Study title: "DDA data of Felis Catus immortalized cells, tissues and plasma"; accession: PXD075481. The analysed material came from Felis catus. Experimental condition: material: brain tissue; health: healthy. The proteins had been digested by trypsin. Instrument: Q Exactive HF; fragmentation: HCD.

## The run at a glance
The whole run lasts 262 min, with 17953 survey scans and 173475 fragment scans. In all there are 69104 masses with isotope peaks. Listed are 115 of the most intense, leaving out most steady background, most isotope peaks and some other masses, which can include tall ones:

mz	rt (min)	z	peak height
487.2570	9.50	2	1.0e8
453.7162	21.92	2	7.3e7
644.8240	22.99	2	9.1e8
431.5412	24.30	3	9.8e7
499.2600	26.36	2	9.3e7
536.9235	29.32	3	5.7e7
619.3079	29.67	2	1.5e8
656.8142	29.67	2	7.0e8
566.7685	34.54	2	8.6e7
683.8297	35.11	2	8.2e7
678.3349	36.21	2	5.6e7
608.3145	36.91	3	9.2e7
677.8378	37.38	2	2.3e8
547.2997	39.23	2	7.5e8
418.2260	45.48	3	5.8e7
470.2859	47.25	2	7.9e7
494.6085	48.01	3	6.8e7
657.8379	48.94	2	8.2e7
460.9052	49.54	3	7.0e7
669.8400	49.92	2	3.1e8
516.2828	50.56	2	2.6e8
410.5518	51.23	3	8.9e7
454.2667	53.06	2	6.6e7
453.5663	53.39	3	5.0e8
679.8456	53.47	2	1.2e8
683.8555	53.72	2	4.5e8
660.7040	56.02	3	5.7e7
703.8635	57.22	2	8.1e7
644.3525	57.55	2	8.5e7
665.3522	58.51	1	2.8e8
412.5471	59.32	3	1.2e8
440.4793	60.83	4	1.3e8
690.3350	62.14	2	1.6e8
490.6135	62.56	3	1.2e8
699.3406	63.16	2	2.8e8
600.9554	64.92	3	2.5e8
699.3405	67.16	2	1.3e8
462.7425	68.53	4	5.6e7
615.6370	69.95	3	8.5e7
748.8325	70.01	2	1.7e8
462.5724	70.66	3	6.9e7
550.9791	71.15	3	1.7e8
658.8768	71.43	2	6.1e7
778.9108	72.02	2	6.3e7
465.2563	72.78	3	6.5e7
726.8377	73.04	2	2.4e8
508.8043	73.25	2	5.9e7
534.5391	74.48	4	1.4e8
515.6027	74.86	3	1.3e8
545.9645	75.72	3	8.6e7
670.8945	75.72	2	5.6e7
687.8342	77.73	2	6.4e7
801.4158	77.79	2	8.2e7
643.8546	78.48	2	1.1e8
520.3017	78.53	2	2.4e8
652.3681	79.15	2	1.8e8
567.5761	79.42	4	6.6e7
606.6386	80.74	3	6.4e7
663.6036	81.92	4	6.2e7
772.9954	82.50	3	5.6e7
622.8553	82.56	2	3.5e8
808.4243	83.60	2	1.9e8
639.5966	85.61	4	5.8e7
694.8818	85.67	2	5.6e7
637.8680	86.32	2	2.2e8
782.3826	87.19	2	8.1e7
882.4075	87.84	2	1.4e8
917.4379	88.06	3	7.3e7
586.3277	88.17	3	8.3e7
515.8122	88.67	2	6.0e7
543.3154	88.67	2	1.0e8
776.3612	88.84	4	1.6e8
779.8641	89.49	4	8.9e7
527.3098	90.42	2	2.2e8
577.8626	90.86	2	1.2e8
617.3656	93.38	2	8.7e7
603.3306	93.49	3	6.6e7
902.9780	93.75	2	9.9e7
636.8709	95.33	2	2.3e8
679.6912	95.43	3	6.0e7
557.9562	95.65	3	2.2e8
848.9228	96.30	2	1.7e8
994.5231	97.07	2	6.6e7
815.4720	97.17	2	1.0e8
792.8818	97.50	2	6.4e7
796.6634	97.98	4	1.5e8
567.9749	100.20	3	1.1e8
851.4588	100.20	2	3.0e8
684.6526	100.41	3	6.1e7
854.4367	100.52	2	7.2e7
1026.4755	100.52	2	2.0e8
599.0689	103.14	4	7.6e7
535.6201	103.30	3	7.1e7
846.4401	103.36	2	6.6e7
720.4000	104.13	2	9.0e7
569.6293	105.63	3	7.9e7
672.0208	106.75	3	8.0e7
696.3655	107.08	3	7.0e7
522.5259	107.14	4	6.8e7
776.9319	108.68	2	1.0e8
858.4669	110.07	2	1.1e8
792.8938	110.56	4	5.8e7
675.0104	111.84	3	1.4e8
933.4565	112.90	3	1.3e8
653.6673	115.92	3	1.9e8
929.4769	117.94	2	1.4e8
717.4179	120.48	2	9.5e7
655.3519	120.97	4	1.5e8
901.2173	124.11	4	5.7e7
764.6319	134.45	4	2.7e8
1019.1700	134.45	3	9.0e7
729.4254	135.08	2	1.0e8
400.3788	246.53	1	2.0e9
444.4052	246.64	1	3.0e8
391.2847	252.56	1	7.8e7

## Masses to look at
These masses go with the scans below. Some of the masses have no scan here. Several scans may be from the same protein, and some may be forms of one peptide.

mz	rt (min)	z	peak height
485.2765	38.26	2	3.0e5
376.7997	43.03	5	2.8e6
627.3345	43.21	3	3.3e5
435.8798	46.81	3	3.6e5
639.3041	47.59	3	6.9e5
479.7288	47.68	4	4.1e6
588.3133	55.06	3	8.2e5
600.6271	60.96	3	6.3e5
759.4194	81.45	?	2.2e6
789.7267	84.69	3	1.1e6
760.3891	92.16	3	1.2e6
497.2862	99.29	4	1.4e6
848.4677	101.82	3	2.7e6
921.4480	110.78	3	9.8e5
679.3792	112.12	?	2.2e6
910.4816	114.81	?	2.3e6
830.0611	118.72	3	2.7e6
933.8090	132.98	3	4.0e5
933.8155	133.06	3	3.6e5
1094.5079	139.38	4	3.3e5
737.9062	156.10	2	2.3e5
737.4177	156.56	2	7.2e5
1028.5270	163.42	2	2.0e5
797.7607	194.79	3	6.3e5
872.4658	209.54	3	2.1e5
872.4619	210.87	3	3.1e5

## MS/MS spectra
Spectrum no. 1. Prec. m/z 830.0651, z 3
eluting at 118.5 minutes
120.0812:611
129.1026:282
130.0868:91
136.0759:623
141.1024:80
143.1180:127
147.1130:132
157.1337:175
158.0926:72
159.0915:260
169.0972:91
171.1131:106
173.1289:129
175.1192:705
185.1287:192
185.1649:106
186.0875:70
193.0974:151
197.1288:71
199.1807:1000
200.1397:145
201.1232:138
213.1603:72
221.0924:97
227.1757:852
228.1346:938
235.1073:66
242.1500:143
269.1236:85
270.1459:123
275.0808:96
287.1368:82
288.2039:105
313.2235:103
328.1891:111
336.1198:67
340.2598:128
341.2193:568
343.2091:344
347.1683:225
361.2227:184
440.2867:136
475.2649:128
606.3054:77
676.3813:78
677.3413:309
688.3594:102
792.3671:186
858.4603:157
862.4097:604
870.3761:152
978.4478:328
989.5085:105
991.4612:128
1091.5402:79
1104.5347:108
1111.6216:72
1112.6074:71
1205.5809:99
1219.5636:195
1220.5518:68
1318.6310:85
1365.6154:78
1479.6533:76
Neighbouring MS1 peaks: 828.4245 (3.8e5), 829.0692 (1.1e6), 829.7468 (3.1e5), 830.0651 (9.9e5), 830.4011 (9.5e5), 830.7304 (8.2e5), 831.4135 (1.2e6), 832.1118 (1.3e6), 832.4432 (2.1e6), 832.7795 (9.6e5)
Fragment ions:
  175.1192 y1 +R
  688.3594 y6
  858.4603 y8 +GL
  989.5085 y9 +M
  870.3761 b7
  158.0926 y1-NH3
  1205.5809 y11-H2O
  120.0812 imm(F)
  159.0915 imm(W)
Top hit: HQDVFDQPALNSFMGLGQAAWR
Estimated probability: 0.60
Alternative assignments: something else (confidence 0.40)
Protein: Fumarylacetoacetase (FAH, A0ABI7ZMZ2), if the peptide is right

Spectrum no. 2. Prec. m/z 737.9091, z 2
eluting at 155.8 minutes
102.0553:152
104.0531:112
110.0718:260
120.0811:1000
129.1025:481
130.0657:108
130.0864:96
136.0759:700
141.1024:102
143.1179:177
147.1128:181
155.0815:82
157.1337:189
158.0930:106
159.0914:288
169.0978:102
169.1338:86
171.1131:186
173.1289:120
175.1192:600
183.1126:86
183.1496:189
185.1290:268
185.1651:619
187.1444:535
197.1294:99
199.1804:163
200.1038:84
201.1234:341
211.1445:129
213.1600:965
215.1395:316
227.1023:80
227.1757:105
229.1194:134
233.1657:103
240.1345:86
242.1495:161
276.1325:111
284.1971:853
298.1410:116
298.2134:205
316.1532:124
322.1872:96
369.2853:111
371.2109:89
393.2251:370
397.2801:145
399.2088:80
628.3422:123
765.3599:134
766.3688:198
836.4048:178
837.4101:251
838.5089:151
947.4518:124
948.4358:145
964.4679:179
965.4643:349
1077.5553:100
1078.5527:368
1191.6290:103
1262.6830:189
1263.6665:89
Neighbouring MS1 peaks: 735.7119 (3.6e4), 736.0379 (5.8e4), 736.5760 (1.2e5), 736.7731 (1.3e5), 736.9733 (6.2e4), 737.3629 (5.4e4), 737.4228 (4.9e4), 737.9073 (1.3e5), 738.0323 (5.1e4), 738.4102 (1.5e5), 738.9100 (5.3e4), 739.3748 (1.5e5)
Fragment ions:
  175.1192 y1 +R
  322.1872 y2 +F
  393.2251 y3 +A
  836.4048 y7
  964.4679 y8 +Q
  1077.5553 y9 +I
  213.1600 b2 +VL
  284.1971 b3 +A
  397.2801 b4 +L
  158.0930 y1-NH3
  185.1651 a2
  369.2853 a4
  298.2134 internal LAL
  120.0811 imm(F)
  159.0914 imm(W)
  837.4101 y7+i
  965.4643 y8+i
  1078.5527 y9+i
Top hit: VLALIQAWADAFR at M+1
Estimated probability: 0.80
Alternative assignments: VLALIQ(deam)AWADAFR (confidence 0.10)
Protein: Target of myb1 like 2 membrane trafficking protein (TOM1L2, A0ABI8AEK5)

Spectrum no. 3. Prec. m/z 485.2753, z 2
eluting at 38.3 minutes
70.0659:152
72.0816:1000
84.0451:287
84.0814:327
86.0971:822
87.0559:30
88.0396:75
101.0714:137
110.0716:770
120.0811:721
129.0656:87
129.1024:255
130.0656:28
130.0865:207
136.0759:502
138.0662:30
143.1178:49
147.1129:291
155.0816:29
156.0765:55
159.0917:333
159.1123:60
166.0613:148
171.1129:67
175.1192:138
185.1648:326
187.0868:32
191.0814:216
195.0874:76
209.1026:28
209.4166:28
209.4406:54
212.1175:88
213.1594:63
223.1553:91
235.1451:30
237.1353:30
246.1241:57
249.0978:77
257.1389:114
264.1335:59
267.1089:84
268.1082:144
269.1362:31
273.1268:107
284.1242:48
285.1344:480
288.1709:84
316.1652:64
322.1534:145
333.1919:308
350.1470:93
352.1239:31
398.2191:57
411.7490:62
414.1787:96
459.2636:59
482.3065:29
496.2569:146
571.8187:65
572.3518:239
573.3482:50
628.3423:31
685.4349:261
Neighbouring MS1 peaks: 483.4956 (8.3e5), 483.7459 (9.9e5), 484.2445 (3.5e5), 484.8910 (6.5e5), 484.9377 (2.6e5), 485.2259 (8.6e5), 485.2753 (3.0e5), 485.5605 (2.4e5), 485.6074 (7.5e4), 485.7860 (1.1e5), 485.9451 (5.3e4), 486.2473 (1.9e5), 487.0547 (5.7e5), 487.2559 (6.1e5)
Fragment ions:
  175.1192 y1 +R
  459.2636 y4 +VAN
  572.3518 y5 +L
  685.4349 y6 +I
  411.7490 y7²⁺ +H
  285.1344 b2 +FH
  398.2191 b3 +I
  257.1389 a2
  143.1178 internal VA-CO
  171.1129 internal VA
  185.1648 internal LV-CO
  213.1594 internal LV
  72.0816 imm(V)
  86.0971 imm(L/I)
  87.0559 imm(N)
  110.0716 imm(H)
  120.0811 imm(F)
Top hit: FHILVANR
Estimated probability: 0.90
Protein: Target of myb1 like 2 membrane trafficking protein (TOM1L2, A0ABI8AEK5)

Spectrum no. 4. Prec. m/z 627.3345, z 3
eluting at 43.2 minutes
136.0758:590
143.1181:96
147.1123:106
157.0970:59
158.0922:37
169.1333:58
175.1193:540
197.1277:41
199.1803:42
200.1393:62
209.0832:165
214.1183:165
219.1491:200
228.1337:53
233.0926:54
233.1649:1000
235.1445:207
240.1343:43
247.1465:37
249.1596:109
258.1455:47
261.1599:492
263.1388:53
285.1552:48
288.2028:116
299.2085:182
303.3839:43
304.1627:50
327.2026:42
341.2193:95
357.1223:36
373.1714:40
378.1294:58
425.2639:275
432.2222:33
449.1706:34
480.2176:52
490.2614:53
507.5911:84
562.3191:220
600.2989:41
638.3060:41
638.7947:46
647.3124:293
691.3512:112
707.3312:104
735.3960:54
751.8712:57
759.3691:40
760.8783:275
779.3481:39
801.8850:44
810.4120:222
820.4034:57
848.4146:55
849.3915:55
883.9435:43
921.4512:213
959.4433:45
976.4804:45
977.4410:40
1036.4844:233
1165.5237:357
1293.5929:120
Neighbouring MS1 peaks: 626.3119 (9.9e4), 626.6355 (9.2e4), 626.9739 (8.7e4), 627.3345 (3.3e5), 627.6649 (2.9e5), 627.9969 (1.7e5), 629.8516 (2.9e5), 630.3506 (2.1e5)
Fragment ions:
  175.1193 y1 +R
  288.2028 y2 +L
  425.2639 y3 +H
  562.3191 y4 +H
  691.3512 y5 +E
  820.4034 y6 +E
  921.4512 y7 +T
  1036.4844 y8 +D
  1165.5237 y9 +E
  647.3124 y10²⁺ +K
  760.8783 y13²⁺ +GGI
  810.4120 y14²⁺ +V
  883.9435 y15²⁺ +F
  261.1599 b2 +IF
  158.0922 y1-NH3
  638.3060 y10-H2O²⁺
  638.7947 y10-NH3²⁺
  751.8712 y13-H2O²⁺
  801.8850 y14-NH3²⁺
  233.1649 a2
  157.0970 internal VG
  214.1183 internal VGG
  228.1337 internal GGI
  240.1343 internal KE-H2O
  258.1455 internal KE
  299.2085 internal GIK
  304.1627 internal FVG
  327.2026 internal VGGI
  373.1714 internal KED
Top hit: IFVGGIKEDTEEHHLR
Estimated probability: 0.70
Alternative assignments: LFVGGIKEDTEEHHLR (confidence 0.30)
Protein: RRM domain-containing protein (HNRNPA1, A0ABI7ZTH1)

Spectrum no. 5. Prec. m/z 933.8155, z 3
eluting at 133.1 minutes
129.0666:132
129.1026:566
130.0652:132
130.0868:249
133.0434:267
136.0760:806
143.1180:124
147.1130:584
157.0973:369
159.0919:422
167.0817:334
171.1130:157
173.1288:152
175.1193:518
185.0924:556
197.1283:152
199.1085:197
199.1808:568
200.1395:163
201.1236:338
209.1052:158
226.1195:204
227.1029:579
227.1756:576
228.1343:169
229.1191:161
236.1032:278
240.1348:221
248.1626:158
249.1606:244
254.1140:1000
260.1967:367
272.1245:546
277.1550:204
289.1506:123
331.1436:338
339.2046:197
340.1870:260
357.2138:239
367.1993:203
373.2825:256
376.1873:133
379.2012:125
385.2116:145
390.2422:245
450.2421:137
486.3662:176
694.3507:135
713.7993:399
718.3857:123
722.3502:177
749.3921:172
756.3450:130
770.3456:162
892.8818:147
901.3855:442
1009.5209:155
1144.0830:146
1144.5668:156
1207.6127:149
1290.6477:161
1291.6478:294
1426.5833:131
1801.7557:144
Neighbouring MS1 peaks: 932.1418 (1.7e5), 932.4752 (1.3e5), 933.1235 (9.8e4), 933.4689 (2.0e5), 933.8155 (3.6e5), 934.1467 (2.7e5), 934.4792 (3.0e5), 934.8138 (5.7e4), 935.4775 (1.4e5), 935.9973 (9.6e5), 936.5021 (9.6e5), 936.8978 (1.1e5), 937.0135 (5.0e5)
Fragment ions:
  147.1130 y1 +K
  260.1967 y2 +I
  373.2825 y3 +L
  486.3662 y4 +I
  1144.0830 y20²⁺
  129.0666 b2 +GA
  226.1195 b3 +P
  129.1026 y1-H2O
  130.0868 y1-NH3
Top hit: GAPSSLPEISSAHSQQMDDLFDILIK
Estimated probability: 0.90
Protein: SAP domain-containing protein (MRTFB, A0ABI7X8J8)

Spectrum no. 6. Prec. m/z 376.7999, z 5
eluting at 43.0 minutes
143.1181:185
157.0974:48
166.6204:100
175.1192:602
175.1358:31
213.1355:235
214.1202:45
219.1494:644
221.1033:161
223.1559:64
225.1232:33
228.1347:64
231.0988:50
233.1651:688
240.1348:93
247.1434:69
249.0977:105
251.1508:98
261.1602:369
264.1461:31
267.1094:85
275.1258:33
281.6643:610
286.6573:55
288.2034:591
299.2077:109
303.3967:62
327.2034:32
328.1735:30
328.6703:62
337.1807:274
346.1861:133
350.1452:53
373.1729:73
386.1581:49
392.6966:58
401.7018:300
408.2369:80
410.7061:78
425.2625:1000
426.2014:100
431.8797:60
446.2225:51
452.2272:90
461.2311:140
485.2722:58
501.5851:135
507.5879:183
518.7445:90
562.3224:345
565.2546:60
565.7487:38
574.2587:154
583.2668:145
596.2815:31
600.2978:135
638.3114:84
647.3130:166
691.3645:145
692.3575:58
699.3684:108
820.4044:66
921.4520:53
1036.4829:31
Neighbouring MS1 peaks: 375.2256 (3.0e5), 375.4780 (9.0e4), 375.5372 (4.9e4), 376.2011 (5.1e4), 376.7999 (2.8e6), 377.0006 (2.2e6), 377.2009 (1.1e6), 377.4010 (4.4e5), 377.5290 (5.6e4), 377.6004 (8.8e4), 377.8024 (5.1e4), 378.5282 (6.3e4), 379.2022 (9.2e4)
Fragment ions:
  175.1192 y1 +R
  288.2034 y2 +L
  425.2625 y3 +H
  213.1355 y3²⁺
  562.3224 y4 +H
  281.6643 y4²⁺
  691.3645 y5 +E
  346.1861 y5²⁺
  820.4044 y6 +E
  410.7061 y6²⁺
  921.4520 y7 +T
  461.2311 y7²⁺
  1036.4829 y8 +D
  518.7445 y8²⁺
  583.2668 y9²⁺ +E
  647.3130 y10²⁺ +K
  431.8797 y10³⁺
  507.5879 y13³⁺ +GGI
  261.1602 b2 +IF
  408.2369 y3-NH3
  337.1807 y5-H2O²⁺
  401.7018 y6-H2O²⁺
  452.2272 y7-H2O²⁺
  574.2587 y9-H2O²⁺
  638.3114 y10-H2O²⁺
  233.1651 a2
  157.0974 internal VG
  214.1202 internal VGG
  219.1494 internal FV-CO
  223.1559 internal HL-CO
  228.1347 internal GGI
  231.0988 internal TE
  247.1434 internal FV
  249.0977 internal EH-H2O
  251.1508 internal HL
  267.1094 internal EH
  275.1258 internal HH
  299.2077 internal GIK
  327.2034 internal VGGI
  373.1729 internal KED
Top hit: IFVGGIKEDTEEHHLR
Estimated probability: 0.70
Alternative assignments: LFVGGIKEDTEEHHLR (confidence 0.30)
Protein: RRM domain-containing protein (HNRNPA1, A0ABI7ZTH1)

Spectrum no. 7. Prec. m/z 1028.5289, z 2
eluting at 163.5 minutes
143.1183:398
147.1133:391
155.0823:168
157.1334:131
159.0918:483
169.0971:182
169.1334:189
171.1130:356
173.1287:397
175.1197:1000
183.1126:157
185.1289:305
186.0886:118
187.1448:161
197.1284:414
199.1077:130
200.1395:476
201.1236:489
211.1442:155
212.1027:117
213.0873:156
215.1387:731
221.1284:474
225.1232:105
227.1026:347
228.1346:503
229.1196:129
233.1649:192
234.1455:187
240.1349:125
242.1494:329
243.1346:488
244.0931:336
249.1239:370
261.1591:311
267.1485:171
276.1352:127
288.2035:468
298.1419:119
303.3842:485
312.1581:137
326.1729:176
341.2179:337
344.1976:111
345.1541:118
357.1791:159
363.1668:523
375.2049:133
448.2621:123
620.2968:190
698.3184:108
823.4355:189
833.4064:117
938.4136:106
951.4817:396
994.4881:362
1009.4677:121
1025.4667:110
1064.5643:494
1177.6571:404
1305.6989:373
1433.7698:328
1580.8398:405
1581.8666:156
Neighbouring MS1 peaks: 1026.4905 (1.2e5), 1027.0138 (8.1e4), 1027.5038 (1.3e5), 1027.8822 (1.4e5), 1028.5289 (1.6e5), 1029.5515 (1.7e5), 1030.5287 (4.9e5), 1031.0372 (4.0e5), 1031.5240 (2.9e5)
Fragment ions:
  175.1197 y1 +R
  823.4355 y7
  951.4817 y8 +Q
  1064.5643 y9 +I
  1177.6571 y10 +L
  1305.6989 y11 +Q
  1433.7698 y12 +Q
  1580.8398 y13 +F
  249.1239 b2 +TF
  363.1668 b3 +N
  345.1541 b3-H2O
  221.1284 a2
  375.2049 internal FNL
Top hit: TFNLFQQLIQSSFVVER
Estimated probability: 0.90
Protein: Signal transducer and activator of transcription (STAT1, A0ABI7ZKF4)

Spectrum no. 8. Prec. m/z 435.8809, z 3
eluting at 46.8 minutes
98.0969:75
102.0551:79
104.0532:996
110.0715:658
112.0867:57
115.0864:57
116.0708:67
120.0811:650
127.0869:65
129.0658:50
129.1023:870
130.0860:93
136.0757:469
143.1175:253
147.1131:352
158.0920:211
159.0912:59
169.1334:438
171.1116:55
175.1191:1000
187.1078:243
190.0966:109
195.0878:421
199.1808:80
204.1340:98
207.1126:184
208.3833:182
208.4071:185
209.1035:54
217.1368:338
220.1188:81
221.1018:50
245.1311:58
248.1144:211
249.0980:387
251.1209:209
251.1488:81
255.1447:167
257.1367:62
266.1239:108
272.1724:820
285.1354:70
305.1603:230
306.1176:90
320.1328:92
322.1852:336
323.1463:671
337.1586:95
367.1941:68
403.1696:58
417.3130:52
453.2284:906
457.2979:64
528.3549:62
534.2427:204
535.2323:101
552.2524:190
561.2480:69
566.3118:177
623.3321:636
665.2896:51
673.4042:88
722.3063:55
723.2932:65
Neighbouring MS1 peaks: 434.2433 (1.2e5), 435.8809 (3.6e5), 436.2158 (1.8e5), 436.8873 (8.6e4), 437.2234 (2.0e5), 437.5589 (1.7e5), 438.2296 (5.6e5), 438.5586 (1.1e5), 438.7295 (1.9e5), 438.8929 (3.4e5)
Fragment ions:
  175.1191 y1 +R
  322.1852 y2 +F
  453.2284 y3 +M
  566.3118 y4 +I
  623.3321 y5 +G
  266.1239 b2 +QH
  337.1586 b3 +A
  552.2524 b5 +TN
  158.0920 y1-NH3
  305.1603 y2-NH3
  248.1144 b2-H2O
  249.0980 b2-NH3
  320.1328 b3-NH3
  534.2427 b5-H2O
  535.2323 b5-NH3
  665.2896 b6-H2O
  722.3063 b7-H2O
  723.2932 b7-NH3
  143.1175 internal GI-CO
  171.1116 internal GI
  209.1035 internal HA
  217.1368 internal IM-CO
  245.1311 internal IM
  104.0532 imm(M)
  110.0715 imm(H)
  112.0867 imm(R-NH3)
  120.0811 imm(F)
Top hit: QHATNMGIMFR
Estimated probability: 0.99
Protein: Fumarylacetoacetase (FAH, A0ABI7ZMZ2)

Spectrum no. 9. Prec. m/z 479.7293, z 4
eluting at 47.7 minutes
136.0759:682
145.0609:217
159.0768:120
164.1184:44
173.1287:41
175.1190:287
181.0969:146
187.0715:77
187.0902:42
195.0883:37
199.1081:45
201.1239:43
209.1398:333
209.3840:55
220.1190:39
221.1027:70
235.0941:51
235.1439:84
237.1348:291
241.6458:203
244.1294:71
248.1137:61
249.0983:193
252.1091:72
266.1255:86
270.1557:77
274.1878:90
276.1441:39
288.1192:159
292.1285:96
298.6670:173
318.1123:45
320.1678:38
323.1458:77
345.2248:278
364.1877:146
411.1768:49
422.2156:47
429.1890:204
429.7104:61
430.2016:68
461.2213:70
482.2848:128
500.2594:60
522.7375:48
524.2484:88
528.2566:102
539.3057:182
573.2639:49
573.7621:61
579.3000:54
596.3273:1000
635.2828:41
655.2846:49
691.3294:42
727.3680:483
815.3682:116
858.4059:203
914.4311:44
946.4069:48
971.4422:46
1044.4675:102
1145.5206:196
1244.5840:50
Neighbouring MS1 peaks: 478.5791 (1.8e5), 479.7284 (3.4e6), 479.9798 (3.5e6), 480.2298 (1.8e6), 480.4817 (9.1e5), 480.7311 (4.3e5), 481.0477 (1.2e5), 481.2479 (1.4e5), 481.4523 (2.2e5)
Fragment ions:
  175.1190 y1 +R
  274.1878 y2 +V
  345.2248 y3 +A
  482.2848 y4 +H
  241.6458 y4²⁺
  539.3057 y5 +G
  270.1557 y5²⁺
  596.3273 y6 +G
  298.6670 y6²⁺
  727.3680 y7 +M
  364.1877 y7²⁺
  858.4059 y8 +M
  429.7104 y8²⁺
  1044.4675 y10 +GE
  522.7375 y10²⁺
  1145.5206 y11 +T
  573.2639 y11²⁺
  1244.5840 y12 +V
  691.3294 y13²⁺ +H
  461.2213 y13³⁺
  145.0609 b2 +SG
  244.1294 b3 +V
  579.3000 y6-NH3
  655.2846 b6-NH3
  159.0768 internal TG
  173.1287 internal VT-CO
  187.0715 internal GE
  195.0883 internal GH
  201.1239 internal VT
  209.1398 internal HV-CO
  237.1348 internal HV
  252.1091 internal GGH
  266.1255 internal QH
  288.1192 internal TGE
  292.1285 internal YQ
  318.1123 internal GEM
  323.1458 internal GGHA
  429.1890 internal YQH
  528.2566 internal VYQH
  136.0759 imm(Y)
  573.7621 y11²⁺+i
Top hit: SGVYQHVTGEMMGGHAVR
Estimated probability: 0.99
Protein: Cathepsin B (CTSB, A0ABI7WT34)

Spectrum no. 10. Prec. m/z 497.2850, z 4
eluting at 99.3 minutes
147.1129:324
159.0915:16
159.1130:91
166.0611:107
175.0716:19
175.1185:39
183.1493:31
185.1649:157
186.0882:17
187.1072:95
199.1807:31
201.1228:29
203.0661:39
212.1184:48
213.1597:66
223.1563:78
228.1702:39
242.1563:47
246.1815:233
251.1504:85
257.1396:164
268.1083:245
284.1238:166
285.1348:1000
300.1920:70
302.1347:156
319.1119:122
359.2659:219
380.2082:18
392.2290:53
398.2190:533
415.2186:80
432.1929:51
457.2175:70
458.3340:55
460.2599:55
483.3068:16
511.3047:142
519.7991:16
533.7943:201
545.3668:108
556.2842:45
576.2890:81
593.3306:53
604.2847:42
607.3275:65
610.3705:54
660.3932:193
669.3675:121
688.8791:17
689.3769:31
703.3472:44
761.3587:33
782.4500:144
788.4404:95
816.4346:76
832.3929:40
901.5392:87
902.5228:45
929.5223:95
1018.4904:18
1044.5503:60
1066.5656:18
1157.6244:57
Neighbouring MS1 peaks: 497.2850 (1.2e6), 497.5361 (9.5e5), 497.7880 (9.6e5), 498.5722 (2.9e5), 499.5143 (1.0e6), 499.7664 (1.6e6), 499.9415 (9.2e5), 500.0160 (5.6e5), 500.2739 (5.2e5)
Fragment ions:
  147.1129 y1 +K
  246.1815 y2 +V
  359.2659 y3 +L
  458.3340 y4 +V
  545.3668 y5 +S
  660.3932 y6 +D
  688.8791 y12²⁺
  285.1348 b2 +FH
  398.2190 b3 +I
  511.3047 b4 +L
  610.3705 b5 +V
  533.7943 b9²⁺
  607.3275 b10²⁺ +F
  228.1702 y2-H2O
  380.2082 b3-H2O
  257.1396 a2
  483.3068 a4
  159.1130 internal SV-CO
  175.0716 internal DS-CO
  185.1649 internal LV-CO
  186.0882 internal AN
  187.1072 internal SV
  203.0661 internal DS
  213.1597 internal LV
  223.1563 internal HI-CO
  251.1504 internal HI
  284.1238 internal DSV-H2O
  300.1920 internal SVL
  302.1347 internal DSV
  415.2186 internal IDSV
  457.2175 internal ANRD
Top hit: FHILVANRDFIDSVLVK
Estimated probability: 0.99
Protein: Target of myb1 like 2 membrane trafficking protein (TOM1L2, A0ABI8AEK5)

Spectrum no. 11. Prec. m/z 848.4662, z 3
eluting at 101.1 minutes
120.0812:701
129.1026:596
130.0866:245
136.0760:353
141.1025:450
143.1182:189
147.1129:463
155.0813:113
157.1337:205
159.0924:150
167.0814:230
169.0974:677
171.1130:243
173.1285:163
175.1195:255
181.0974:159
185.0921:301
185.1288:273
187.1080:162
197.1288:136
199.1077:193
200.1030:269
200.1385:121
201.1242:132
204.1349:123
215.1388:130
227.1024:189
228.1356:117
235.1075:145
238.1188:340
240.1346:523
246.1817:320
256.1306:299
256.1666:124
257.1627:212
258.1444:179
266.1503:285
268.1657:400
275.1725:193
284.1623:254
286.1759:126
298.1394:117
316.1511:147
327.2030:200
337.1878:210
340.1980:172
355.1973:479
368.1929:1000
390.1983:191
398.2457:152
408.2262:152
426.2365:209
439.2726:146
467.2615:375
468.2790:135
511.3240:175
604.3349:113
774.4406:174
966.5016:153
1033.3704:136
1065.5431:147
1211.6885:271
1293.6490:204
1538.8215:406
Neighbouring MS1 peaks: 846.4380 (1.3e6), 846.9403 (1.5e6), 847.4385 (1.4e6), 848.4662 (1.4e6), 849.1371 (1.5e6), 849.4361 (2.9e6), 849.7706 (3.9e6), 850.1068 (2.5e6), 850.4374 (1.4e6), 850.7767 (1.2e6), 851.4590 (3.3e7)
Fragment ions:
  147.1129 y1 +K
  246.1817 y2 +V
  1211.6885 y11
  1538.8215 y14 +PTE
  169.0974 b2 +AP
  256.1306 b3 +S
  355.1973 b4 +V
  426.2365 b5 +A
  129.1026 y1-H2O
  130.0866 y1-NH3
  238.1188 b3-H2O
  337.1878 b4-H2O
  408.2262 b5-H2O
  141.1025 a2
  228.1356 a3
  327.2030 a4
  240.1346 internal PAA
  258.1444 internal SVA
  266.1503 internal PSV-H2O
  284.1623 internal PSV
  368.1929 internal PAAQ
  467.2615 internal PAAQV
  468.2790 internal PSVAL
  120.0812 imm(F)
Top hit: APSVALPAAQVPTEPGHFSVLLDVK
Estimated probability: 0.90
Protein: SHSP domain-containing protein (HSPB6, A0ABI7X2P6)
Probable co-eluting peptide: ISDFGQMAAGLTIDAGK, 2+, precursor 847.94. Ions: b2 201.1242, y2 204.1349, y3 275.1725, b3 316.1511, y4 390.1983, y6 604.3349, y8 774.4406

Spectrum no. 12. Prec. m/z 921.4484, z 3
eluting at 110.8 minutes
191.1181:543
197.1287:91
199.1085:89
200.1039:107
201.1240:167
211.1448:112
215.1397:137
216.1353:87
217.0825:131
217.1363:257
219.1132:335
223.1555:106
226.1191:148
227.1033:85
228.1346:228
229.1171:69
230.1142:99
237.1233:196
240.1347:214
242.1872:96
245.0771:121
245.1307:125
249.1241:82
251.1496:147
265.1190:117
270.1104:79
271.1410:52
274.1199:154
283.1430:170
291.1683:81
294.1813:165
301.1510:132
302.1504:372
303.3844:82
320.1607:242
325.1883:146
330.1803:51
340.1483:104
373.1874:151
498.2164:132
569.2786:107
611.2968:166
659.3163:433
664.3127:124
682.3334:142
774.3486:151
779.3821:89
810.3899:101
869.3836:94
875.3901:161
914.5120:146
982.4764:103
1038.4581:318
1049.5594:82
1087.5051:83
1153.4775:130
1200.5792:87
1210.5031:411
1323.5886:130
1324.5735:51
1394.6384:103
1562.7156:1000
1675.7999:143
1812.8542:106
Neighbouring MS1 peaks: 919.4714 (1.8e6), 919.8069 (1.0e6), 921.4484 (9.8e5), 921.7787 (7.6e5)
Fragment ions:
  659.3163 y5
  774.3486 y6 +D
  875.3901 y7 +T
  1038.4581 y8 +Y
  1153.4775 y9 +D
  1210.5031 y10 +G
  1323.5886 y11 +I
  1394.6384 y12 +A
  1562.7156 y14 +PA
  1675.7999 y15 +L
  1812.8542 y16 +H
  219.1132 b2 +AF
  320.1607 b3 +T
  1087.5051 b11
  1200.5792 b12 +L
  302.1504 b3-H2O
  373.1874 b4-H2O
  191.1181 a2
  200.1039 internal AQ
  211.1448 internal LP
  217.0825 internal TD
  223.1555 internal HL-CO
  230.1142 internal ASA
  237.1233 internal YT-CO
  240.1347 internal PAA
  249.1241 internal FT
  251.1496 internal HL
  265.1190 internal YT
  271.1410 internal AQA
  283.1430 internal TAQ-H2O
  301.1510 internal TAQ
Top hit: AFTAQASAAMHLPAAIGDYTDFYSSR
Estimated probability: 0.99
Protein: Fumarylacetoacetase (FAH, A0ABI7ZMZ2)

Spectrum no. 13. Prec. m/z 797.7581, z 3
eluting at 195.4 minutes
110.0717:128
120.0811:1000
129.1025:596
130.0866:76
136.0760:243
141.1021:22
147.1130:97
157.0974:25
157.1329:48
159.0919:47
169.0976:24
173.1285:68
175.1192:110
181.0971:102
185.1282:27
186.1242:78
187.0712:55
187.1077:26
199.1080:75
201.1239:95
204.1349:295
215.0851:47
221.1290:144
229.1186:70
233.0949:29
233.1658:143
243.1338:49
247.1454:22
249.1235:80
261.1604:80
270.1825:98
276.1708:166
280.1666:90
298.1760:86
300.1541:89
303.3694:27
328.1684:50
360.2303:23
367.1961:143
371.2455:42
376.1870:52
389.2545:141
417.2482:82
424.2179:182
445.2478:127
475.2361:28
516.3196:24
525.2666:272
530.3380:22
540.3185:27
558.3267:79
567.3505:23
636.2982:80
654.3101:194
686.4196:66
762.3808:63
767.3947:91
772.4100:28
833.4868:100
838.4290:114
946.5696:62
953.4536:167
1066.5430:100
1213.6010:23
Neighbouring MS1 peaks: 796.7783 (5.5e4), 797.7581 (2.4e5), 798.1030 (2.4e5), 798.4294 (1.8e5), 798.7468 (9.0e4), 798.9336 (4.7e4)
Fragment ions:
  147.1130 y1 +K
  204.1349 y2 +G
  367.1961 y3 +Y
  424.2179 y4 +G
  525.2666 y5 +T
  654.3101 y6 +E
  767.3947 y7 +L
  838.4290 y8 +A
  953.4536 y9 +D
  1066.5430 y10 +L
  1213.6010 y11 +F
  276.1708 b2 +FK
  389.2545 b3 +I
  686.4196 b6 +PTV
  833.4868 b7 +F
  417.2482 b7²⁺
  946.5696 b8 +L
  129.1025 y1-H2O
  130.0866 y1-NH3
  187.1077 y2-NH3
  636.2982 y6-H2O
  371.2455 b3-H2O
  186.1242 b3-H2O²⁺
  157.1329 internal AL-CO
  173.1285 internal TV-CO
  181.0971 internal PT-H2O
  185.1282 internal AL
  187.0712 internal DA
  199.1080 internal PT
  201.1239 internal TV
  215.0851 internal MT-H2O
  221.1290 internal TF-CO
  229.1186 internal LD
  233.0949 internal MT
  233.1658 internal FL-CO
  243.1338 internal LE
  247.1454 internal VF
  249.1235 internal TF
  261.1604 internal FL
  280.1666 internal PTV-H2O
  298.1760 internal PTV
  300.1541 internal LDA
  360.2303 internal VFL
  376.1870 internal FLD
  558.3267 internal PTVFL
  120.0811 imm(F)
  136.0760 imm(Y)
Top hit: FKIPTVFLMTFLDALETGYGK
Estimated probability: 0.99
Protein: Phosphodiesterase (PDE1B, A0ABI8A2U4)

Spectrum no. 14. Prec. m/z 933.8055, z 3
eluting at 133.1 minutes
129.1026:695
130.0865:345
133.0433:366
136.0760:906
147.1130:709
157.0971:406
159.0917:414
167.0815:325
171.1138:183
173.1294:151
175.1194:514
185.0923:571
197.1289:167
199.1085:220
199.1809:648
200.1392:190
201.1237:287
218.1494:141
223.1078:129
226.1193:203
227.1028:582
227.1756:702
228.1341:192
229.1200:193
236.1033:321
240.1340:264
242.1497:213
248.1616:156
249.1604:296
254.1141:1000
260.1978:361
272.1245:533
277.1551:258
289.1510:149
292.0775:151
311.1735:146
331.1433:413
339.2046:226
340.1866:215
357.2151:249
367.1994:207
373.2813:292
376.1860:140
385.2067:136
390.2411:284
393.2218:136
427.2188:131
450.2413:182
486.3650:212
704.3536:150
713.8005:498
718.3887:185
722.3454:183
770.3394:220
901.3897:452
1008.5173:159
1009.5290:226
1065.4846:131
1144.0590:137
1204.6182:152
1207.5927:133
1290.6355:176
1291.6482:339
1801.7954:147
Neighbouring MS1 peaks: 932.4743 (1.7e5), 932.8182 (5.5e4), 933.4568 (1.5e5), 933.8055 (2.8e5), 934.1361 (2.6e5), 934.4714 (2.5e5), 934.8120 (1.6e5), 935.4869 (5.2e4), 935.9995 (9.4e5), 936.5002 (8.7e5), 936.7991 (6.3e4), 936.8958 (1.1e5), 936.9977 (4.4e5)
The same precursor as scan 5 and at about the same time. Recurring here: that scan's b3, y1, y2, y3, y4 and y20²⁺.
Fragment ions:
  147.1130 y1 +K
  260.1978 y2 +I
  373.2813 y3 +L
  486.3650 y4 +I
  1144.0590 y20²⁺
  226.1193 b3 +GAP
  129.1026 y1-H2O
  130.0865 y1-NH3
  1204.6182 y10-H2O
Top hit: GAPSSLPEISSAHSQQMDDLFDILIK
Estimated probability: 0.60
Alternative assignments: something else (confidence 0.40)
Protein: SAP domain-containing protein (MRTFB, A0ABI7X8J8), if the peptide is right

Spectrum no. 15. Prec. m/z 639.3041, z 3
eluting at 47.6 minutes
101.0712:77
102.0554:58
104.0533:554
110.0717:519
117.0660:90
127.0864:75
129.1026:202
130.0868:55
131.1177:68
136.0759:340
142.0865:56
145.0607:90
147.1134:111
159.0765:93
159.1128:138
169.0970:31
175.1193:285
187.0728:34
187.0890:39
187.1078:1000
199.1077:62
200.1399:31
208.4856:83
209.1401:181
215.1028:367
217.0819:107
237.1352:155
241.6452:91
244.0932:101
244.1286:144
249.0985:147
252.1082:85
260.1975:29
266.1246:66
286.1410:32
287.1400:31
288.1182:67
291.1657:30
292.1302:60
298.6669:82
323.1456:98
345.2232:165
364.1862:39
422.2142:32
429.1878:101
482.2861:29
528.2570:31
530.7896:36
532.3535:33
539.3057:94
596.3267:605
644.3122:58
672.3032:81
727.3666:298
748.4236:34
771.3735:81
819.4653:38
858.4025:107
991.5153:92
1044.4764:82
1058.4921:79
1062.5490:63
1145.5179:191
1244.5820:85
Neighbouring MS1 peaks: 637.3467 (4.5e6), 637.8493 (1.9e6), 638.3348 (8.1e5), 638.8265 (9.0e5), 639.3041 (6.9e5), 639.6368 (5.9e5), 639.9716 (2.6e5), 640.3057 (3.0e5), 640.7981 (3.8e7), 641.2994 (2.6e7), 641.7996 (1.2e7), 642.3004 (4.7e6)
Same neutral mass as scan 9, in a different charge state and at about the same time. Shared peaks include that scan's y6, y6²⁺, y7, y7²⁺, y8, y10, y11 and y12.
Fragment ions:
  175.1193 y1 +R
  345.2232 y3 +AV
  482.2861 y4 +H
  241.6452 y4²⁺
  539.3057 y5 +G
  596.3267 y6 +G
  298.6669 y6²⁺
  727.3666 y7 +M
  364.1862 y7²⁺
  858.4025 y8 +M
  1044.4764 y10 +GE
  1145.5179 y11 +T
  1244.5820 y12 +V
  145.0607 b2 +SG
  244.1286 b3 +V
  672.3032 b6 +YQH
  771.3735 b7 +V
  1058.4921 b10 +TGE
  117.0660 a2
  644.3122 a6
  159.0765 internal TG
  187.0728 internal GE
  209.1401 internal HV-CO
  237.1352 internal HV
  252.1082 internal GGH
  266.1246 internal QH
  288.1182 internal TGE
  292.1302 internal YQ
  323.1456 internal GGHA
  429.1878 internal YQH
  528.2570 internal VYQH
  101.0712 imm(Q)
  102.0554 imm(E)
  104.0533 imm(M)
  110.0717 imm(H)
  136.0759 imm(Y)
Top hit: SGVYQHVTGEMMGGHAVR
Estimated probability: 0.99
Protein: Cathepsin B (CTSB, A0ABI7WT34)

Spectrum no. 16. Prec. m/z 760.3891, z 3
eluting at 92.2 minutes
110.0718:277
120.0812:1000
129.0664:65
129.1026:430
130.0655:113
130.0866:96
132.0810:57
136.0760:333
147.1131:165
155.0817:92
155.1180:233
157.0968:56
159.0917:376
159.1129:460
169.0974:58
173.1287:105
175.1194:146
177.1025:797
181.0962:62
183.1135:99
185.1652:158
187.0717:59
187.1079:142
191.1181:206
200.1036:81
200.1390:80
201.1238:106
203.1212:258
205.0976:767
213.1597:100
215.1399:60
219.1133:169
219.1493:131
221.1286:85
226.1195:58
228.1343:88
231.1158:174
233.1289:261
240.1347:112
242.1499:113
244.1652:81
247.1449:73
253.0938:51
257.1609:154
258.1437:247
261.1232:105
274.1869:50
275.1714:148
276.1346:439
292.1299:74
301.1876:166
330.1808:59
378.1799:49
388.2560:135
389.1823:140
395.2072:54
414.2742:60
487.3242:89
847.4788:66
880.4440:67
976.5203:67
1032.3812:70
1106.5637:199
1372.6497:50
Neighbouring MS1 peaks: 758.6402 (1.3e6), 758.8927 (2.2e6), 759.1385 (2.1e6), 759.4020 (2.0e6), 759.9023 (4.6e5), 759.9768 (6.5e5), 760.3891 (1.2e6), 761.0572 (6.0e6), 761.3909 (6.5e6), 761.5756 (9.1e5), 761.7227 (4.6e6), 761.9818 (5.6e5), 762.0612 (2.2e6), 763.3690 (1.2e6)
Fragment ions:
  147.1131 y1 +K
  275.1714 y2 +Q
  388.2560 y3 +I
  487.3242 y4 +V
  244.1652 y4²⁺
  880.4440 y15²⁺
  129.1026 y1-H2O
  130.0866 y1-NH3
  257.1609 y2-H2O
  258.1437 y2-NH3
  110.0718 imm(H)
  120.0812 imm(F)
Top hit: LC(cam)FVTFDDHDSVDKIVIQK
Estimated probability: 0.90
Protein: a variant or close relative of RRM domain-containing protein (HNRNPA1, A0ABI7ZTH1)

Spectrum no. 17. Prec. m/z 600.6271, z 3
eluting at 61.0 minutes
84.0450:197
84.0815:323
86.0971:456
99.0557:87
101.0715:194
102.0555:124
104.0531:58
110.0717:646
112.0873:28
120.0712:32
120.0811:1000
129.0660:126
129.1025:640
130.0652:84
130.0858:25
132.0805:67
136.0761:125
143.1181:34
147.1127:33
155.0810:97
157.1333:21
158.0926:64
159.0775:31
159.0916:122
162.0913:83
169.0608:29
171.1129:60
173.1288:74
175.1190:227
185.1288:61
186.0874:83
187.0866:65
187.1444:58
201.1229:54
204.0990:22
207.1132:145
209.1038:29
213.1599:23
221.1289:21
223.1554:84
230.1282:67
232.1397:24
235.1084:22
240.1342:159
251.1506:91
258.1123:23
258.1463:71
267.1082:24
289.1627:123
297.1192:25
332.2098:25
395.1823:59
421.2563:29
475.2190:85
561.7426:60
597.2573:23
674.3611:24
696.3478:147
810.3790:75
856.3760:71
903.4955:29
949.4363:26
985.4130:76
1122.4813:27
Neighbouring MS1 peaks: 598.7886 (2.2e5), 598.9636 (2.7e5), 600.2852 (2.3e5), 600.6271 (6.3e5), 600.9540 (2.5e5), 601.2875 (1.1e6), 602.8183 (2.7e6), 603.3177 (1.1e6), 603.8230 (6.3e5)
Fragment ions:
  175.1190 y1 +R
  696.3478 y5
  856.3760 y6 +C(cam)
  985.4130 y7 +E
  1122.4813 y8 +H
  561.7426 y8²⁺
  597.2573 y9²⁺ +A
  395.1823 b3 +AWH
  158.0926 y1-NH3
  230.1282 a2
  143.1181 internal VA-CO
  171.1129 internal VA
  209.1038 internal AH
  213.1599 internal LV
  223.1554 internal HL-CO
  251.1506 internal HL
  267.1082 internal HE
  421.2563 internal HLVA
  84.0450 imm(E-H2O)
  86.0971 imm(L/I)
  102.0555 imm(E)
  110.0717 imm(H)
  112.0873 imm(R-NH3)
  120.0811 imm(F)
  136.0761 imm(Y)
  159.0916 imm(W)
Top hit: AWHLVAHEC(cam)PNYFR
Estimated probability: 0.99
Protein: NADP-dependent oxidoreductase domain-containing protein (A0ABI7ZPU9)

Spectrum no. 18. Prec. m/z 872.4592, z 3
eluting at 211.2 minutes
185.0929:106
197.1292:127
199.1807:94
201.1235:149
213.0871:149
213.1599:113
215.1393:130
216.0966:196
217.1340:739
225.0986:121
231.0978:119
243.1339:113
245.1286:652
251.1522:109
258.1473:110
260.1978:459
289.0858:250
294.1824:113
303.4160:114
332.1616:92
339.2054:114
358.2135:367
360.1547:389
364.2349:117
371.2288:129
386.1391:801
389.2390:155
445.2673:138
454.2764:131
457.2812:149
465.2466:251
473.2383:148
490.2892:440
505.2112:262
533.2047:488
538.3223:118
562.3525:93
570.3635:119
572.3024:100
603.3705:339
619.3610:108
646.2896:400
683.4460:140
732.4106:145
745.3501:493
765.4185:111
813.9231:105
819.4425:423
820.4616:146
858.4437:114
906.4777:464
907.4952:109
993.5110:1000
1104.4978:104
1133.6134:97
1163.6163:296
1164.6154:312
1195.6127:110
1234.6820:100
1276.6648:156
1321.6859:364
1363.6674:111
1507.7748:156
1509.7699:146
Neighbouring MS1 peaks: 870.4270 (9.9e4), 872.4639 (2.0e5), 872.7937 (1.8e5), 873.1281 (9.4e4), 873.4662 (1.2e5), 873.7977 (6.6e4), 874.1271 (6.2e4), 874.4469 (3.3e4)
Fragment ions:
  260.1978 y2 +LK
  389.2390 y3 +E
  490.2892 y4 +T
  603.3705 y5 +L
  732.4106 y6 +E
  819.4425 y7 +S
  906.4777 y8 +S
  993.5110 y9 +S
  1163.6163 y11 +GL
  1321.6859 y13 +SA
  1507.7748 y15 +SV
  289.0858 b2 +(ac)-MD
  386.1391 b3 +P
  533.2047 b4 +F
  646.2896 b5 +L
  745.3501 b6 +V
  858.4437 b7 +L
  1195.6127 b10 +LHS
  1509.7699 b14
  371.2288 y3-H2O
  813.9231 y16-H2O²⁺
  1276.6648 b11-H2O
  505.2112 a4
  185.0929 internal DP-CO
  197.1292 internal LT-H2O
  201.1235 internal LS
  213.0871 internal DP
  213.1599 internal LV
  215.1393 internal LT
  216.0966 internal SAG
  217.1340 internal PF-CO
  225.0986 internal HS
  231.0978 internal TE
  243.1339 internal EL
  245.1286 internal PF
  251.1522 internal LH
  358.2135 internal PFL
  360.1547 internal DPF
  364.2349 internal LLH
  457.2812 internal PFLV
  473.2383 internal DPFL
  570.3635 internal PFLVL
  683.4460 internal PFLVLL
  1164.6154 y11+i
Top hit: (ac)-MDPFLVLLHSVSAGLSSSELTELK
Estimated probability: 0.99
Protein: FAS-associated death domain protein (FADD, A0ABI8AEH9)

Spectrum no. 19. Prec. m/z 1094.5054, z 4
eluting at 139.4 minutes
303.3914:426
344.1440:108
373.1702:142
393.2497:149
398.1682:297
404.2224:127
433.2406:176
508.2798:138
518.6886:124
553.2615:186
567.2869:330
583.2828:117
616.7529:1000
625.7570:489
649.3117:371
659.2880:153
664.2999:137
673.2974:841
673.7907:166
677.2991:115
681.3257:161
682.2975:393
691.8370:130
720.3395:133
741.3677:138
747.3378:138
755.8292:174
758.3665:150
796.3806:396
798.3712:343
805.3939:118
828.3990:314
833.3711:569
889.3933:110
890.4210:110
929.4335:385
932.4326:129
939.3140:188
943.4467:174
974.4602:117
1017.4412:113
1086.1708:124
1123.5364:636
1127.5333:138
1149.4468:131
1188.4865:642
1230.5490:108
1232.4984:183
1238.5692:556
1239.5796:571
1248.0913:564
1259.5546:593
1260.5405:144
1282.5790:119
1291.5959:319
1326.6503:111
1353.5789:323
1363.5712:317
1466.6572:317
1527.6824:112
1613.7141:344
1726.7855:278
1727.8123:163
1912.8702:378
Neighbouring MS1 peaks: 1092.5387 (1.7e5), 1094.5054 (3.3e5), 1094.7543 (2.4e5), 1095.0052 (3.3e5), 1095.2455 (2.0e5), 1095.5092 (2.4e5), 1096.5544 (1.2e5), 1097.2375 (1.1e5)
Fragment ions:
  404.2224 y3 +QTR
  567.2869 y4 +Y
  681.3257 y5 +N
  828.3990 y6 +F
  929.4335 y7 +T
  1123.5364 y9 +GH
  1238.5692 y10 +D
  1353.5789 y11 +D
  677.2991 y11²⁺
  1466.6572 y12 +L
  1613.7141 y13 +F
  1726.7855 y14 +L
  1912.8702 y16 +GE
  1248.0913 y22²⁺
  1291.5959 y23²⁺ +S
  939.3140 b8
  518.6886 b9²⁺ +P
  1149.4468 b10 +I
  625.7570 b11²⁺ +T
  1363.5712 b12 +L
  682.2975 b12²⁺
  755.8292 b13²⁺ +F
  664.2999 y5-NH3
  553.2615 y9-H2O²⁺
  798.3712 y13-H2O²⁺
  1239.5796 y22-NH3²⁺
  1282.5790 y23-H2O²⁺
  1232.4984 b11-H2O
  616.7529 b11-H2O²⁺
  673.2974 b12-H2O²⁺
  673.7907 b12-NH3²⁺
  932.4326 b17-NH3²⁺
  344.1440 internal LDD
  583.2828 internal PQGTAQ
Top hit: SSDC(cam)MKDDPITLFVALSPQGTAQGELFLDDGHTFNYQTR
Estimated probability: 0.99
Protein: Glucosidase II alpha subunit (GANAB, A0ABI8ARR4)

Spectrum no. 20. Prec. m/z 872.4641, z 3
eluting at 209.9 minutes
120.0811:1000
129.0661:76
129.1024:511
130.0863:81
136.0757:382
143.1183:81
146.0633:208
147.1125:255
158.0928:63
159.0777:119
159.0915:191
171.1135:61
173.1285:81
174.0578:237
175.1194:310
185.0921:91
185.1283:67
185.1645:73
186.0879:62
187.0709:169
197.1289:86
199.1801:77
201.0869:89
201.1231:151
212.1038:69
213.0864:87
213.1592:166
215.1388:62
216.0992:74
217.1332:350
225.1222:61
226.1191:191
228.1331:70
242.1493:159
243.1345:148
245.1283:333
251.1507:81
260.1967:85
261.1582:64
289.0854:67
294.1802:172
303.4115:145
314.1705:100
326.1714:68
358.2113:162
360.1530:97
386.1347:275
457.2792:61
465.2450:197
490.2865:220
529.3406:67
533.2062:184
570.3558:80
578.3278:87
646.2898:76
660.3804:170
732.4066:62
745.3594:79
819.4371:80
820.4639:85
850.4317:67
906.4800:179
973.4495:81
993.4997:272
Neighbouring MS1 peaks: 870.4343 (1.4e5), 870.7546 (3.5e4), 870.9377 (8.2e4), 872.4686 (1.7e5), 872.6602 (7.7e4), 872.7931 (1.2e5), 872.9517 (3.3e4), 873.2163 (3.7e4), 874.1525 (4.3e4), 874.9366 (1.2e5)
The same precursor as scan 18. Recurring here: scan 18's b5, b6, y2, y4, y6, y7, y8 and y9.
Fragment ions:
  147.1125 y1 +K
  260.1967 y2 +L
  490.2865 y4 +TE
  732.4066 y6 +EL
  819.4371 y7 +S
  906.4800 y8 +S
  993.4997 y9 +S
  174.0578 b1 +(ac)-M
  289.0854 b2 +D
  386.1347 b3 +P
  533.2062 b4 +F
  646.2898 b5 +L
  745.3594 b6 +V
  129.1024 y1-H2O
  130.0863 y1-NH3
  146.0633 a1
  216.0992 internal SAG
  242.1493 internal AGL
  358.2113 internal PFL
  360.1530 internal DPF
  457.2792 internal PFLV
  120.0811 imm(F)
Top hit: (ac)-MDPFLVLLHSVSAGLSSSELTELK
Estimated probability: 0.99
Protein: FAS-associated death domain protein (FADD, A0ABI8AEH9)

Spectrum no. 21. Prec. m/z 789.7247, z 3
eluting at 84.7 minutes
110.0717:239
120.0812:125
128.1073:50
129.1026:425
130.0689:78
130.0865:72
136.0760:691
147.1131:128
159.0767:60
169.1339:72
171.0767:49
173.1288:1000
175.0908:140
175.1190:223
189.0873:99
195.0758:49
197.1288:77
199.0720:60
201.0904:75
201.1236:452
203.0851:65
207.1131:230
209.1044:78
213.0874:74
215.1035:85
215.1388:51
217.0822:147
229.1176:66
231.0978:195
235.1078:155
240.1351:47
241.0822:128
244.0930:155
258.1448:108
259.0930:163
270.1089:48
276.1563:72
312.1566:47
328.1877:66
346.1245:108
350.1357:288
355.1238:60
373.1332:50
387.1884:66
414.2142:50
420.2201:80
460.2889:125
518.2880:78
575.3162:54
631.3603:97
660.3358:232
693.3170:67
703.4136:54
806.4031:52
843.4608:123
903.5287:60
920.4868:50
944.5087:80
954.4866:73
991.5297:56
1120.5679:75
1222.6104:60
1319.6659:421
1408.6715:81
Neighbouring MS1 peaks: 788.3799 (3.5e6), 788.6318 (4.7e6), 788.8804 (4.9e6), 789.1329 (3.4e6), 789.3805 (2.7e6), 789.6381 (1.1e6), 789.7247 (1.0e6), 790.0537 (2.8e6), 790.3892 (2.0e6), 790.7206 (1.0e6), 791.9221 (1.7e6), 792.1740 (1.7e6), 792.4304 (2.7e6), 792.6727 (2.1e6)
Fragment ions:
  175.1190 y1 +R
  843.4608 y7
  944.5087 y8 +T
  1408.6715 y12
  215.1035 b2 +VD
  328.1877 b3 +L
  414.2142 internal YLH
  110.0717 imm(H)
  120.0812 imm(F)
  136.0760 imm(Y)
Top hit: VDLFYLHAPDHDTPVEETLR
Estimated probability: 0.90
Protein: NADP-dependent oxidoreductase domain-containing protein (A0ABI7ZPU9)

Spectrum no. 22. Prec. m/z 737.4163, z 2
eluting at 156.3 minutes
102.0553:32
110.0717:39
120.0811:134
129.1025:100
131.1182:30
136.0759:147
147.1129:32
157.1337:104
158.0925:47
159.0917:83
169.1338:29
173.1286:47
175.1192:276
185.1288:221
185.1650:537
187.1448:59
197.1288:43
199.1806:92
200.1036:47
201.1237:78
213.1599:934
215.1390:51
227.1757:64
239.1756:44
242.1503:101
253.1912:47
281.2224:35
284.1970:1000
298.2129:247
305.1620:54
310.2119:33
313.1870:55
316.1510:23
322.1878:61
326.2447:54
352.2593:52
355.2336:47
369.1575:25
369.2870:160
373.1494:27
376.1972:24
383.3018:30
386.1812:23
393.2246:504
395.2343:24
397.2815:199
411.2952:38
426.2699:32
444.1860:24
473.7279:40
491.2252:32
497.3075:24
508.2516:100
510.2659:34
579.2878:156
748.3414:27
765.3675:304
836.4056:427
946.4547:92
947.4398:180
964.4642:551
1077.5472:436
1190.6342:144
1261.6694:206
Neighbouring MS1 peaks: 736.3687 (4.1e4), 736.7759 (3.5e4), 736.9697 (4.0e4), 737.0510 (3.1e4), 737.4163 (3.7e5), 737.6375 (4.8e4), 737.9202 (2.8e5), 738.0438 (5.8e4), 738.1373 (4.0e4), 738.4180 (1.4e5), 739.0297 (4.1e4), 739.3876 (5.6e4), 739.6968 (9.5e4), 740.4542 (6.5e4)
Fragment ions:
  175.1192 y1 +R
  322.1878 y2 +F
  393.2246 y3 +A
  508.2516 y4 +D
  579.2878 y5 +A
  765.3675 y6 +W
  836.4056 y7 +A
  964.4642 y8 +Q
  1077.5472 y9 +I
  1190.6342 y10 +L
  1261.6694 y11 +A
  213.1599 b2 +VL
  284.1970 b3 +A
  397.2815 b4 +L
  158.0925 y1-NH3
  305.1620 y2-NH3
  376.1972 y3-NH3
  491.2252 y4-NH3
  748.3414 y6-NH3
  946.4547 y8-H2O
  947.4398 y8-NH3
  473.7279 y8-H2O²⁺
  185.1650 a2
  369.2870 a4
  157.1337 internal LA-CO
  185.1288 internal LA
  199.1806 internal LI-CO
  200.1036 internal QA
  227.1757 internal LI
  242.1503 internal IQ
  298.2129 internal LAL
  313.1870 internal IQA
  355.2336 internal LIQ
  373.1494 internal WAD
  386.1812 internal QAW
  411.2952 internal LALI
  426.2699 internal ALIQ
  444.1860 internal AWAD
  120.0811 imm(F)
  159.0917 imm(W)
Top hit: VLALIQAWADAFR
Estimated probability: 0.99
Protein: Target of myb1 like 2 membrane trafficking protein (TOM1L2, A0ABI8AEK5)

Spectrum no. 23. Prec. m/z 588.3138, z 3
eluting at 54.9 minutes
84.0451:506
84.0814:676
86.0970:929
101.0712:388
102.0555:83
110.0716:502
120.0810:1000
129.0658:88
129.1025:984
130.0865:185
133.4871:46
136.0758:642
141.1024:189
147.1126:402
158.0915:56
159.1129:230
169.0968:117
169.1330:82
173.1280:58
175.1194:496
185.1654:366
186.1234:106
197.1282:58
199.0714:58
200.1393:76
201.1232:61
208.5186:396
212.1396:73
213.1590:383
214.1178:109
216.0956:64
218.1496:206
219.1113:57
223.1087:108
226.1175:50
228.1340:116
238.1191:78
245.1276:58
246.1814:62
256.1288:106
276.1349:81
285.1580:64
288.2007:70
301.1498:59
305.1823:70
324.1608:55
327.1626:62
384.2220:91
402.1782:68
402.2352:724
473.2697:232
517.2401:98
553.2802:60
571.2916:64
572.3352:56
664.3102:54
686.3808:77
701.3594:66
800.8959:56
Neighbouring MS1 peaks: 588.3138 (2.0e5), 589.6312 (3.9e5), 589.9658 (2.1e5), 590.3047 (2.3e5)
Fragment ions:
  147.1126 y1 +K
  218.1496 y2 +A
  305.1823 y3 +S
  402.2352 y4 +P
  473.2697 y5 +A
  572.3352 y6 +V
  686.3808 y7 +N
  517.2401 b4
  664.3102 b5 +F
  129.1025 y1-H2O
  130.0865 y1-NH3
  200.1393 y2-H2O
  201.1232 y2-NH3
  384.2220 y4-H2O
  228.1340 y5-H2O²⁺
  238.1191 internal APS-H2O
  256.1288 internal APS
  301.1498 internal SVN
  327.1626 internal APSA
  84.0451 imm(E-H2O)
  84.0814 imm(K-NH3)
  101.0712 imm(Q)
  102.0555 imm(E)
  120.0810 imm(F)
Top hit: KMEQFQVSVNVAPSAK
Estimated probability: 0.99
Protein: Inter-alpha-trypsin inhibitor heavy chain 4 (ITIH4, A0ABI7XZM6)

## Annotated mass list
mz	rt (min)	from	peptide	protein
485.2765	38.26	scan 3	FHILVANR	TOM1L2
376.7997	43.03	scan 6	IFVGGIKEDTEEHHLR (I or L uncertain)	HNRNPA1
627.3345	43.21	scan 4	IFVGGIKEDTEEHHLR (I or L uncertain)	HNRNPA1
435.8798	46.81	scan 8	QHATNMGIMFR	FAH
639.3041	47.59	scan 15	SGVYQHVTGEMMGGHAVR	CTSB
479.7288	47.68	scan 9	SGVYQHVTGEMMGGHAVR	CTSB
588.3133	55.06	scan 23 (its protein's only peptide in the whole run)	KMEQFQVSVNVAPSAK	ITIH4 (rests on one peptide)
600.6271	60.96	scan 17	AWHLVAHEC(cam)PNYFR	NADP-dependent oxidoreductase domain-containing protein (A0ABI7ZPU9)
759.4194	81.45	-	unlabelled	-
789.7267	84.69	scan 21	VDLFYLHAPDHDTPVEETLR	NADP-dependent oxidoreductase domain-containing protein (A0ABI7ZPU9)
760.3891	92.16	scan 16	LC(cam)FVTFDDHDSVDKIVIQK	a variant or close relative of HNRNPA1
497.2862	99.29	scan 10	FHILVANRDFIDSVLVK	TOM1L2
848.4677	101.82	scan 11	APSVALPAAQVPTEPGHFSVLLDVK	HSPB6
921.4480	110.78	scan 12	AFTAQASAAMHLPAAIGDYTDFYSSR	FAH
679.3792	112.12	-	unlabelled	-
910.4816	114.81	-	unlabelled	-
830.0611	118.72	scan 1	HQDVFDQPALNSFMGLGQAAWR (uncertain)	FAH, if the peptide is right
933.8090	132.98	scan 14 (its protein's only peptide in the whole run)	GAPSSLPEISSAHSQQMDDLFDILIK (uncertain)	MRTFB, if the peptide is right (rests on one peptide)
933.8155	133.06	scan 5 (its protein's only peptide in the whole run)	GAPSSLPEISSAHSQQMDDLFDILIK	MRTFB (rests on one peptide)
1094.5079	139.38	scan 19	SSDC(cam)MKDDPITLFVALSPQGTAQGELFLDDGHTFNYQTR	GANAB
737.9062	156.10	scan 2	VLALIQAWADAFR at M+1 (uncertain)	TOM1L2
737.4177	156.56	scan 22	VLALIQAWADAFR	TOM1L2
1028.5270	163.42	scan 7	TFNLFQQLIQSSFVVER	STAT1
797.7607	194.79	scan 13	FKIPTVFLMTFLDALETGYGK	PDE1B
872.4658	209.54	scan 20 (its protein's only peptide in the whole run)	(ac)-MDPFLVLLHSVSAGLSSSELTELK	FADD (rests on one peptide)
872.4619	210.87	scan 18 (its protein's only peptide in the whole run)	(ac)-MDPFLVLLHSVSAGLSSSELTELK	FADD (rests on one peptide)

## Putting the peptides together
- Scans 2, 3, 10 and 22: 3 peptides of Target of myb1 like 2 membrane trafficking protein (TOM1L2, A0ABI8AEK5). These scans cover residues 85-101 and 117-129 of its 489 residues.
- Scans 4, 6 and 16: 2 peptides of RRM domain-containing protein (HNRNPA1, A0ABI7ZTH1) or of its close relatives.
- Scans 8 and 12: 2 peptides of Fumarylacetoacetase (FAH, A0ABI7ZMZ2). These scans cover residues 106-142 of its 479 residues. Scan 1 may belong here too.
- Scans 17 and 21: 2 peptides of NADP-dependent oxidoreductase domain-containing protein (A0ABI7ZPU9). These scans cover residues 109-128 and 320-333 of its 333 residues.